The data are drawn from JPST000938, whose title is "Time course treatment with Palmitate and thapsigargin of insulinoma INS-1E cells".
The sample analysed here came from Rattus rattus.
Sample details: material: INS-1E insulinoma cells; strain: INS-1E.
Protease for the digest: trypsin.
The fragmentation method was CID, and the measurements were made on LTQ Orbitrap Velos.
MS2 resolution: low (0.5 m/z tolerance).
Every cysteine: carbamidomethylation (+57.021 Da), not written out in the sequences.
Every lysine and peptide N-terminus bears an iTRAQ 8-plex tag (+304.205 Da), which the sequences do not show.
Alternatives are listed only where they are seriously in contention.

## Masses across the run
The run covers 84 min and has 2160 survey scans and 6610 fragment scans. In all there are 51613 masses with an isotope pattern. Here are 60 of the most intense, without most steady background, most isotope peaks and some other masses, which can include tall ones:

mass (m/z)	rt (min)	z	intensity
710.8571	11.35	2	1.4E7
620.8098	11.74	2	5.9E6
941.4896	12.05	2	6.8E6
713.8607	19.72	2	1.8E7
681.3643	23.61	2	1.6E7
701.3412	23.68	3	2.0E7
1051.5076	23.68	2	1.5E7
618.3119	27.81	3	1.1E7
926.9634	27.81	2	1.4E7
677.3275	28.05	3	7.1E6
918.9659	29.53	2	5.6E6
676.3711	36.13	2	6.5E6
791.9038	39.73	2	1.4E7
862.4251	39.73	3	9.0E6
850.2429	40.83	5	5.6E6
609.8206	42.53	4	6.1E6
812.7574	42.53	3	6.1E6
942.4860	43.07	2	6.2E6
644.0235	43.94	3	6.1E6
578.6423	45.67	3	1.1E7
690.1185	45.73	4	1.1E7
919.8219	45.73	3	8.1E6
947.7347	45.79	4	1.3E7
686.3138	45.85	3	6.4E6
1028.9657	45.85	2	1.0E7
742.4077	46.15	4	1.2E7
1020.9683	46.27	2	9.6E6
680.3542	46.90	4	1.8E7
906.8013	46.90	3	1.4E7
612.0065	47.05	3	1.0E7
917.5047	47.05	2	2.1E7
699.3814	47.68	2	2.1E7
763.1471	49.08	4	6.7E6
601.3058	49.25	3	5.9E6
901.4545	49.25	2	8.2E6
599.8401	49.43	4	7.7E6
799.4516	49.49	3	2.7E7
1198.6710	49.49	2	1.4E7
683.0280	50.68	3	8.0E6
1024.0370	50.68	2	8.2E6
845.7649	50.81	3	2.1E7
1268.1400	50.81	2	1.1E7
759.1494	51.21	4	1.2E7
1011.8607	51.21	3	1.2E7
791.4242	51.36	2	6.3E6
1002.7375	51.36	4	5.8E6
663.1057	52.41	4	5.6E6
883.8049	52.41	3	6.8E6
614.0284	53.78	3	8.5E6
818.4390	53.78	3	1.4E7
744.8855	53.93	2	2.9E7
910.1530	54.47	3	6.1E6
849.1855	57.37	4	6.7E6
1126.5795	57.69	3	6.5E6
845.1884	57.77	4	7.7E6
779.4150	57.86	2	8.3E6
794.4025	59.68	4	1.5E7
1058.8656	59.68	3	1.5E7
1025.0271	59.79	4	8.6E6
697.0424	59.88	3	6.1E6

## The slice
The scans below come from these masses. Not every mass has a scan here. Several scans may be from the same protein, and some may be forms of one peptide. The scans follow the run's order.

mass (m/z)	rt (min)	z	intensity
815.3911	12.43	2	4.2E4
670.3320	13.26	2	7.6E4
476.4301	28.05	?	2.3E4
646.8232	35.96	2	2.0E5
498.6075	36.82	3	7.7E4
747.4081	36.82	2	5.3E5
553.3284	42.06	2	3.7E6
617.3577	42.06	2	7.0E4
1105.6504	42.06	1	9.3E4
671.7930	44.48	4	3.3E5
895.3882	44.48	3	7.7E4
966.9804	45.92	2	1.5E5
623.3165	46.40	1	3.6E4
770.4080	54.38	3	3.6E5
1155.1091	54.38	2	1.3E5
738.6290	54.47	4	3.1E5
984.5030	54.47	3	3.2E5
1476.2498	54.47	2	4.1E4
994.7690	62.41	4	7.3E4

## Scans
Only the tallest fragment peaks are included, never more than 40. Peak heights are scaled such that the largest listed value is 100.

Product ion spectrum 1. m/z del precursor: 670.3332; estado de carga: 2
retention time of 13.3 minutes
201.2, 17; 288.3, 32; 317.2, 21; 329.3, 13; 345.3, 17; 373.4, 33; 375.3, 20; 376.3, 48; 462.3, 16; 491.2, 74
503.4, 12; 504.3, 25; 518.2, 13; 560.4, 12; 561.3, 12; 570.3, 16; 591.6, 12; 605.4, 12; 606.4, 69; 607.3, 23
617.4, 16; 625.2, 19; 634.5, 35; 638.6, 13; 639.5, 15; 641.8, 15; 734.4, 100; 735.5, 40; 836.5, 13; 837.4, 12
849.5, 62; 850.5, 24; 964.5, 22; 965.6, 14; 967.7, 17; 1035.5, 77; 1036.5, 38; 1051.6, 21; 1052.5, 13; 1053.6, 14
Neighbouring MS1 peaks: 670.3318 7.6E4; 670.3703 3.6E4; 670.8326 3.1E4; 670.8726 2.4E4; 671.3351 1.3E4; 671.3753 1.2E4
Candidate: ADDACGGTLR
Estimated confidence: very high, 99%
Source protein: CUB and Sushi multiple domains 2 (Csmd2, A0ABK0LJ80, Rattus norvegicus)
Peak identities: 288.3: y2 +LR, 503.4: y5 +GGT, 734.4: y7 +AC, 849.5: y8 +D, 964.5: y9 +D, 376.3: b1 +A, 491.2: b2 +D, 606.4: b3 +D, 607.3: b3 isotope, 735.5: y7 isotope, 850.5: y8 isotope, 965.6: y9 isotope

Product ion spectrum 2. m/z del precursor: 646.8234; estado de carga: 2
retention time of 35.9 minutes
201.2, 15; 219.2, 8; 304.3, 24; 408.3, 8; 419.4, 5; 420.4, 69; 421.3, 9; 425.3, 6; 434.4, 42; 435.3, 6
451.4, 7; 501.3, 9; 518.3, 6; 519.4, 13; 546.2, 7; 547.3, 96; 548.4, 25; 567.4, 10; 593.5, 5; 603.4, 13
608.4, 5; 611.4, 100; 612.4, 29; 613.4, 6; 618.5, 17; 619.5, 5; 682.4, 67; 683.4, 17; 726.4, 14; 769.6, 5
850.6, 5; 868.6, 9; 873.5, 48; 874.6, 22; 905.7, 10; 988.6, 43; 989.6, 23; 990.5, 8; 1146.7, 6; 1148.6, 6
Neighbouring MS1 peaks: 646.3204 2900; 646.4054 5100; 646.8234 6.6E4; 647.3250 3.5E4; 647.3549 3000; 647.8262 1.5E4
Candidate: DFDSVYSR
Estimated confidence: very high, 99%
Source protein: Small G protein signaling modulator 3 (Sgsm3, Q6P6R7, Rattus norvegicus)
Peak identities: 425.3: y3 +YSR, 611.4: y5 +SV, 726.4: y6 +D, 873.5: y7 +F, 420.4: b1 +D, 567.4: b2 +F, 682.4: b3 +D, 769.6: b4 +S, 868.6: b5 +V, 408.3: y3-NH3, 593.5: y5-H2O, 850.6: b5-H2O, 421.3: b1 isotope, 612.4: y5 isotope, 683.4: b3 isotope, 874.6: y7 isotope

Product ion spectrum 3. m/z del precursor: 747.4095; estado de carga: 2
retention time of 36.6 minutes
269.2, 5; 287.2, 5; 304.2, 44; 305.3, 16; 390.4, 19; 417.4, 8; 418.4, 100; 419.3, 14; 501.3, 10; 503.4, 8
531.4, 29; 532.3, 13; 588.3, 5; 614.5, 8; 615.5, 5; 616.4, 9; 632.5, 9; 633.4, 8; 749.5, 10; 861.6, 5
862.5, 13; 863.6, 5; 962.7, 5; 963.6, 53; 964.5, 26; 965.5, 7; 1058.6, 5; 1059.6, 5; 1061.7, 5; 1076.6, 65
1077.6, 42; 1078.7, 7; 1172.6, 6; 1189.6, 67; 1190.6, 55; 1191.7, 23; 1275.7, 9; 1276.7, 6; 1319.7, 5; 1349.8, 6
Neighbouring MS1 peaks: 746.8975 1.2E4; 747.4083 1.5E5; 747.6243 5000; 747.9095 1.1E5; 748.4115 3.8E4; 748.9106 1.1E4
Candidate: LITDNTVEER
Estimated confidence: very high, 99%
Source protein: SWI/SNF related, matrix associated, actin dependent regulator of chromatin, subfamily a, member 1 (Smarca1, A0A8I5YCJ3, Rattus norvegicus)
Peak identities: 304.2: y2 +ER, 532.3: y4 +VE, 633.4: y5 +T, 862.5: y7 +DN, 963.6: y8 +T, 1076.6: y9 +I, 418.4: b1 +L, 531.4: b2 +I, 632.5: b3 +T, 861.6: b5 +DN, 962.7: b6 +T, 1061.7: b7 +V, 1319.7: b9 +EE, 287.2: y2-NH3, 616.4: y5-NH3, 1058.6: y9-H2O, 614.5: b3-H2O, 1172.6: b8-H2O, 390.4: a1, 503.4: a2, 419.3: b1 isotope, 863.6: y7 isotope, 964.5: y8 isotope, 1077.6: y9 isotope

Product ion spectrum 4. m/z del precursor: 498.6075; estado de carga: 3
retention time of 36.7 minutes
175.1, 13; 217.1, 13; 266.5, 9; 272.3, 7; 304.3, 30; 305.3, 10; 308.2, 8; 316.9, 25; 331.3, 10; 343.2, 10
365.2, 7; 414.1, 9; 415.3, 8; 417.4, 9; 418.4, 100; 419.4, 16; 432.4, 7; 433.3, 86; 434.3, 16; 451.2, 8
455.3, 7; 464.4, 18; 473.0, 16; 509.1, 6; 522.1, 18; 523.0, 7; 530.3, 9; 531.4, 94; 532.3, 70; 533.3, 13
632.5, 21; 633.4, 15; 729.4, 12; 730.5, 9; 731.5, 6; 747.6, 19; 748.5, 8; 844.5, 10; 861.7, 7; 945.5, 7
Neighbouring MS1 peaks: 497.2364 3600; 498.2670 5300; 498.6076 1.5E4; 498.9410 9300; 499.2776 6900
Same neutral mass as scan 3, at another charge and at about the same time. Shared peaks include that scan's b1, b3, b5, y2 and y4.
Candidate: LITDNTVEER
Estimated confidence: very high, 99%
Source protein: SWI/SNF related, matrix associated, actin dependent regulator of chromatin, subfamily a, member 1 (Smarca1, A0A8I5YCJ3, Rattus norvegicus)
Peak identities: 175.1: y1 +R, 304.3: y2 +E, 433.3: y3 +E, 217.1: y3(2+), 532.3: y4 +V, 418.4: b1 +L, 632.5: b3 +IT, 747.6: b4 +D, 861.7: b5 +N, 365.2: y6-H2O(2+), 473.0: b6-H2O(2+), 531.4: b7(2+) or b2, 729.4: y6-H2O or b4-H2O, 844.5: y7-H2O or b5-NH3, 419.4: b1 isotope, 434.3: y3 isotope, 533.3: y4 isotope, 748.5: b4 isotope

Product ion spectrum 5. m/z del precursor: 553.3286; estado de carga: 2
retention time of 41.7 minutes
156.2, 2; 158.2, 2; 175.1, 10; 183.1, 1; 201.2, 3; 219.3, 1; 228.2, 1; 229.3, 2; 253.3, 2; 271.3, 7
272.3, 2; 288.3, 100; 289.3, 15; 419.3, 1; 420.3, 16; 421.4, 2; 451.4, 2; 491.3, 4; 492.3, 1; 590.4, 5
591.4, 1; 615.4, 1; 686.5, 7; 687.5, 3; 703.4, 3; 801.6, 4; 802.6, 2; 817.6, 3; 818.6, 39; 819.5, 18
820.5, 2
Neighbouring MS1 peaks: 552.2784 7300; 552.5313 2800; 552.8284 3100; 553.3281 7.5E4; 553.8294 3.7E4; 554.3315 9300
Candidate: DAVLDLR
Estimated confidence: very high, 99%
Source protein: TAP binding protein (Tapbp, A0ABK0LGP5, Rattus norvegicus)
Peak identities: 175.1: y1 +R, 288.3: y2 +L, 686.5: y6, 420.3: b1 +D, 491.3: b2 +A, 590.4: b3 +V, 703.4: b4 +L, 818.6: b5 +D, 271.3: y2-NH3, 801.6: b5-NH3, 421.4: b1 isotope, 492.3: b2 isotope, 591.4: b3 isotope, 687.5: y6 isotope, 802.6: b5-NH3 isotope, 819.5: b5 isotope

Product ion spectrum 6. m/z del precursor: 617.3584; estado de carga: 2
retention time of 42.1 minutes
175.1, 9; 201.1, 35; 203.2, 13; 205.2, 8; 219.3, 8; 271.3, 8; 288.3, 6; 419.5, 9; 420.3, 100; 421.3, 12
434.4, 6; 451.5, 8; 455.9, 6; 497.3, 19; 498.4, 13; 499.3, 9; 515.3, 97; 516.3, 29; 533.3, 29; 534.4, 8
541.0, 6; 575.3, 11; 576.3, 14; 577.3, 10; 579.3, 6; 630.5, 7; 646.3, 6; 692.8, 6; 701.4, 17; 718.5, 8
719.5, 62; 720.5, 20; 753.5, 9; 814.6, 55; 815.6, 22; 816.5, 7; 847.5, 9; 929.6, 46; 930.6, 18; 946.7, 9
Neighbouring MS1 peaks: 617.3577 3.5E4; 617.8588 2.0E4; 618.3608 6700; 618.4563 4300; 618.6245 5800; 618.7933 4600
Candidate: DLADQVLR
Estimated confidence: very high, 99%
Source protein: Rho guanine nucleotide exchange factor 37 (Arhgef37, A1IGU3, Rattus norvegicus)
Peak identities: 175.1: y1 +R, 288.3: y2 +L, 515.3: y4 +QV, 630.5: y5 +D, 701.4: y6 +A, 814.6: y7 +L, 420.3: b1 +D, 533.3: b2 +L, 719.5: b4 +AD, 847.5: b5 +Q, 946.7: b6 +V, 497.3: y4-H2O, 576.3: a3, 421.3: b1 isotope, 516.3: y4 isotope, 534.4: b2 isotope, 720.5: b4 isotope, 815.6: y7 isotope

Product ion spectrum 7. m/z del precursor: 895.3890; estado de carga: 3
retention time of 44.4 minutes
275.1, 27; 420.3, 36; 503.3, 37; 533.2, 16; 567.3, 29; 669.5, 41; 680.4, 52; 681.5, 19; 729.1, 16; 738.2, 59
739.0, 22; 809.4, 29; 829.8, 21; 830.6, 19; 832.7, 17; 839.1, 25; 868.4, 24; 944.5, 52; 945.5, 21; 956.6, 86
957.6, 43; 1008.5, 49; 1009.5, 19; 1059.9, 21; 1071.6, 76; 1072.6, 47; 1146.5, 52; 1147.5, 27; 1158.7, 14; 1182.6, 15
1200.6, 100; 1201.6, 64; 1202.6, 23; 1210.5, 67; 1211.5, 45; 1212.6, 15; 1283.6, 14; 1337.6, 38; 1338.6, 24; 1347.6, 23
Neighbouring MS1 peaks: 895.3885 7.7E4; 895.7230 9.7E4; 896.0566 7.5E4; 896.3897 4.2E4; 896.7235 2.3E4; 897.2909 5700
Candidate: M(ox)DYYDSDHHEDFEFISGTR
Estimated confidence: very high, 99%
Source protein: Bifunctional 3'-phosphoadenosine 5'-phosphosulfate synthase 1 (Papss1, A0A0G2K0L0, Rattus norvegicus)
Peak identities: 420.3: y4, 533.2: y5 +I, 680.4: y6 +F, 809.4: y7 +E, 956.6: y8 +F, 1071.6: y9 +D, 1200.6: y10 +E, 1337.6: y11 +H, 669.5: y11(2+), 738.2: y12(2+) +H, 839.1: y14(2+) +SD, 1059.9: y17(2+) +YYD, 567.3: b2 +M(ox)D, 1008.5: b5 +YYD, 1210.5: b7 +SD, 1347.6: b8 +H, 1182.6: a7 or y10-H2O, 681.5: y6 isotope, 957.6: y8 isotope, 1009.5: b5 isotope, 1072.6: y9 isotope, 1201.6: y10 isotope, 1211.5: b7 isotope, 1338.6: y11 isotope

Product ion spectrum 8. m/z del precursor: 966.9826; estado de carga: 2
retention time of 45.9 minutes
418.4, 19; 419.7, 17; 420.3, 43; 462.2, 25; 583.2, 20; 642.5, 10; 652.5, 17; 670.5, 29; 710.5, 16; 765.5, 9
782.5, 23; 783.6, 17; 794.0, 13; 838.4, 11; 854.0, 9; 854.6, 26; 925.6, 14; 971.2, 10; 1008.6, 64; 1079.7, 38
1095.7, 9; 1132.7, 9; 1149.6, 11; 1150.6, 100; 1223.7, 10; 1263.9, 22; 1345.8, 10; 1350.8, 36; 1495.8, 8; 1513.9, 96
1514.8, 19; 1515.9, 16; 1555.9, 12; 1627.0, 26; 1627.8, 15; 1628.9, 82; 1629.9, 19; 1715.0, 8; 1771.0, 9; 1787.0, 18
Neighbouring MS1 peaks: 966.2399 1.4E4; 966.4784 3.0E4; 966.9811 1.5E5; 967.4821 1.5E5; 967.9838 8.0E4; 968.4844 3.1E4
Candidate: DYSIAAGLQYEGGER
Estimated confidence: very high, 99%
Source protein: ubiquitinyl hydrolase 1 (Otud4, A0ABK0LA32, Rattus norvegicus)
Peak identities: 418.4: y4, 710.5: y6 +YE, 838.4: y7 +Q, 1008.6: y9 +GL, 1079.7: y10 +A, 1150.6: y11 +A, 1263.9: y12 +I, 1350.8: y13 +S, 1513.9: y14 +Y, 420.3: b1 +D, 670.5: b3 +YS, 783.6: b4 +I, 854.6: b5 +A, 925.6: b6 +A, 1095.7: b8 +GL, 1223.7: b9 +Q, 1132.7: y11-H2O, 1495.8: y14-H2O, 652.5: b3-H2O, 765.5: b4-H2O, 1555.9: b12-NH3, 642.5: a3, 1514.8: y14 isotope

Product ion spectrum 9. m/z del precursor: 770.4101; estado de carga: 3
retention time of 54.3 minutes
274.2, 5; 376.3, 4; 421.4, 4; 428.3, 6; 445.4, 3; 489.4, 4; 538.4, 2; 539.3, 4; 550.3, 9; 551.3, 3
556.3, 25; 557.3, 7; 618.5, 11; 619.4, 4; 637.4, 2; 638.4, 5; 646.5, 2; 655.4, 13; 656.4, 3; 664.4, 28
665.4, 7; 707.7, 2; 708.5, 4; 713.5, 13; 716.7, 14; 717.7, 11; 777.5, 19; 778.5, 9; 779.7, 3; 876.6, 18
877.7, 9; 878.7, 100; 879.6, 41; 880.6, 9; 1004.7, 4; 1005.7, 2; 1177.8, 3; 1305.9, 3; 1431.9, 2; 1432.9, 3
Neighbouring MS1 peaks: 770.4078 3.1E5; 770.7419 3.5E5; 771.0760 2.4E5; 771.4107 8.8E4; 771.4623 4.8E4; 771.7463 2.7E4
Candidate: ALEFIPSDQQVINEM(ox)VR
Estimated confidence: very high, 99%
Source protein: Pumilio homolog 1 (Pum1, A6ISP6, Rattus norvegicus)
Peak identities: 274.2: y2 +VR, 421.4: y3 +M(ox), 550.3: y4 +E, 664.4: y5 +N, 777.5: y6 +I, 876.6: y7 +V, 1004.7: y8 +Q, 1431.9: y12, 716.7: y12(2+), 376.3: b1 +A, 489.4: b2 +L, 618.5: b3 +E, 878.7: b5 +FI, 1177.8: b8 +PSD, 1305.9: b9 +Q, 646.5: y5-H2O, 708.5: b10-H2O(2+), 551.3: y4 isotope, 619.4: b3 isotope, 665.4: y5 isotope, 778.5: y6 isotope, 877.7: y7 isotope, 879.6: b5 isotope, 1005.7: y8 isotope

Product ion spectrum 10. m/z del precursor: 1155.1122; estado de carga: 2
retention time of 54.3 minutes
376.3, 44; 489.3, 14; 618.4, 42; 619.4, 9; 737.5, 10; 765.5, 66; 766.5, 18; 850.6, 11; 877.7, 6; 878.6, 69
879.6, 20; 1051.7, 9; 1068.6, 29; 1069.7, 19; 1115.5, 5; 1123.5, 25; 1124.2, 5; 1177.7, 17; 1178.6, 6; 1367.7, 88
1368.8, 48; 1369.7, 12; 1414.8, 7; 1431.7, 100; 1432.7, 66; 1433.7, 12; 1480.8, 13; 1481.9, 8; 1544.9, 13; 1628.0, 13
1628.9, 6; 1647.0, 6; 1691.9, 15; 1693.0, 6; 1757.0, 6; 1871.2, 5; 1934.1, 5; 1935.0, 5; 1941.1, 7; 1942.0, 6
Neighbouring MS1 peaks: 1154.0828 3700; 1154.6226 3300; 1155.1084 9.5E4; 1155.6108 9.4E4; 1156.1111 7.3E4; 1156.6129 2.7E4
The same neutral mass as scan 9, at another charge and at about the same time. The peaks in common include scan 9's b1, b2, b3, b5, b8 and y12.
Candidate: ALEFIPSDQQVINEM(ox)VR
Estimated confidence: high, 90%
Source protein: Pumilio homolog 1 (Pum1, A6ISP6, Rattus norvegicus)
Peak identities: 1431.7: y12, 1544.9: y13 +I, 1691.9: y14 +F, 1934.1: y16 +LE, 376.3: b1 +A, 489.3: b2 +L, 618.4: b3 +E, 765.5: b4 +F, 878.6: b5 +I, 1177.7: b8 +PSD, 1115.5: y9-NH3, 1414.8: y12-NH3, 1628.0: b12-H2O, 1871.2: b14-H2O, 737.5: a4, 850.6: a5, 619.4: b3 isotope, 766.5: b4 isotope, 879.6: b5 isotope, 1178.6: b8 isotope, 1432.7: y12 isotope, 1693.0: y14 isotope, 1935.0: y16 isotope

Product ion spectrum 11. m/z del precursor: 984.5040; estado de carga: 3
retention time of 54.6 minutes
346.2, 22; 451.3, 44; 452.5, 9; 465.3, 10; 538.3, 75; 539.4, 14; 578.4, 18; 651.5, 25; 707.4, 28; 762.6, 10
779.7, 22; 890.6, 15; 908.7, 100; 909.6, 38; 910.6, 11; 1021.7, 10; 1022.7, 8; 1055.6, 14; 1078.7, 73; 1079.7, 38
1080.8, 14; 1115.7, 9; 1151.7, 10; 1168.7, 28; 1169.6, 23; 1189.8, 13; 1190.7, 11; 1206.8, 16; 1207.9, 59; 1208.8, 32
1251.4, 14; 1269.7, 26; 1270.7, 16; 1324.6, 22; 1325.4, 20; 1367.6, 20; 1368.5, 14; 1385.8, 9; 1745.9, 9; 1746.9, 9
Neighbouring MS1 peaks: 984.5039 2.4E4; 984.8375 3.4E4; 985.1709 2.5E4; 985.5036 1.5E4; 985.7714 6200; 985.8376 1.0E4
Candidate: CIESNM(ox)LTDM(ox)TLQGIEQISK
Estimated confidence: very high, 99%
Source protein: DNA-directed RNA polymerase subunit (Polr2a, D4A5A6, Rattus norvegicus)
Peak identities: 451.3: y1 +K, 538.3: y2 +S, 651.5: y3 +I, 779.7: y4 +Q, 908.7: y5 +E, 1021.7: y6 +I, 1078.7: y7 +G, 1206.8: y8 +Q, 465.3: b1 +C, 578.4: b2 +I, 707.4: b3 +E, 1055.6: b6 +SNM(ox), 1168.7: b7 +L, 1269.7: b8 +T, 1745.9: b12, 1207.9: b18(2+), 1251.4: b19(2+) +S, 762.6: y4-NH3, 890.6: y5-H2O, 1189.8: y8-NH3, 1367.6: b9-NH3, 452.5: y1 isotope, 539.4: y2 isotope, 909.6: y5 isotope, 1169.6: b7 isotope, 1190.7: y8-NH3 isotope, 1270.7: b8 isotope, 1368.5: b9-NH3 isotope, 1746.9: b12 isotope

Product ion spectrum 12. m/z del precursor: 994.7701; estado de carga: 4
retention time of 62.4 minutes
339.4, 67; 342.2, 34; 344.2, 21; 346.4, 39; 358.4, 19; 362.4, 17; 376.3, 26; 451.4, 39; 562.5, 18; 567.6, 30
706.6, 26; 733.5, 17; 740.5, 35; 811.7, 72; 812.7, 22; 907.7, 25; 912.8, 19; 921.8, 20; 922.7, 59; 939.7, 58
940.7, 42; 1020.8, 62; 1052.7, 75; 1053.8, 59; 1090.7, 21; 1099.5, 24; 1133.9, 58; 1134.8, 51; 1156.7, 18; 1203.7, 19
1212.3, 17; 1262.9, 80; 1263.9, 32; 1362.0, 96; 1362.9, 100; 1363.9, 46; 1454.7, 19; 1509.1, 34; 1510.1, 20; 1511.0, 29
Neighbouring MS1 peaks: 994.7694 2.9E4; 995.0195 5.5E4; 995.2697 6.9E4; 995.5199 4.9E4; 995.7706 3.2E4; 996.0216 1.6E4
Candidate: TGTAASNLIEVFVDGQSVMVEP(ox)GTTVLQACEK
Estimated confidence: moderate, 65%
Runners-up: TGTAASNLIEVFVDGQSVM(ox)VEPGTTVLQACEK [very low, 25%]
Same sequence; the site is what is uncertain.
Source protein: NADH-ubiquinone oxidoreductase 75 kDa subunit, mitochondrial (Ndufs1, Q66HF1, Rattus norvegicus)
Peak identities (top candidate): 451.4: y1 +K, 740.5: y3 +CE, 811.7: y4 +A, 939.7: y5 +Q, 1052.7: y6 +L, 1099.5: y17(2+), 706.6: b5, 907.7: b7 +SN, 1020.8: b8 +L, 1133.9: b9 +I, 1262.9: b10 +E, 1362.0: b11 +V, 1509.1: b12 +F, 1362.9: b24(2+), 562.5: y2-H2O, 921.8: y5-H2O, 567.6: b9(2+) or y7-H2O(2+), 812.7: y4 isotope, 940.7: y5 isotope, 1053.8: y6 isotope, 1134.8: b9 isotope, 1263.9: b10 isotope, 1510.1: b12 isotope

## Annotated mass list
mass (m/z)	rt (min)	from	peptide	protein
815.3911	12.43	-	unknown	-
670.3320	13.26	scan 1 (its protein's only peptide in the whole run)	ADDACGGTLR	Csmd2 (rests on one peptide)
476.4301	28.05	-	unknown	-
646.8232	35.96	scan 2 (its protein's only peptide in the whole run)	DFDSVYSR	Sgsm3 (rests on one peptide)
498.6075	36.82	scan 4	LITDNTVEER	Smarca1
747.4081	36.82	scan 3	LITDNTVEER	Smarca1
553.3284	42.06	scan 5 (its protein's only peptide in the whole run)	DAVLDLR	Tapbp (rests on one peptide)
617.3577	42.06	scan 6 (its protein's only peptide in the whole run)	DLADQVLR	Arhgef37 (rests on one peptide)
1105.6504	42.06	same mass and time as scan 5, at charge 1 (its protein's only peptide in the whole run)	DAVLDLR	Tapbp (rests on one peptide)
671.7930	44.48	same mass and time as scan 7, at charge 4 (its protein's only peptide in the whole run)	M(ox)DYYDSDHHEDFEFISGTR	Papss1 (rests on one peptide)
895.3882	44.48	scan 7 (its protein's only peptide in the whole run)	M(ox)DYYDSDHHEDFEFISGTR	Papss1 (rests on one peptide)
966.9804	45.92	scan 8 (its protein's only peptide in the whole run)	DYSIAAGLQYEGGER	Otud4 (rests on one peptide)
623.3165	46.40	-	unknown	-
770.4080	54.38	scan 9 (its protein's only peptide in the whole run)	ALEFIPSDQQVINEM(ox)VR	Pum1 (rests on one peptide)
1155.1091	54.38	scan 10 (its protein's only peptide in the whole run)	ALEFIPSDQQVINEM(ox)VR	Pum1 (rests on one peptide)
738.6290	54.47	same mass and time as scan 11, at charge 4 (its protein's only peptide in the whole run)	CIESNM(ox)LTDM(ox)TLQGIEQISK	Polr2a (rests on one peptide)
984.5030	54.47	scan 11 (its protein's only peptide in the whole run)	CIESNM(ox)LTDM(ox)TLQGIEQISK	Polr2a (rests on one peptide)
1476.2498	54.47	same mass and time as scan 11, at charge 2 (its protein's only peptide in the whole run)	CIESNM(ox)LTDM(ox)TLQGIEQISK	Polr2a (rests on one peptide)
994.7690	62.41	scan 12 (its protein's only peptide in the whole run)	TGTAASNLIEVFVDGQSVMVEP(ox)GTTVLQACEK (site uncertain)	Ndufs1 (rests on one peptide)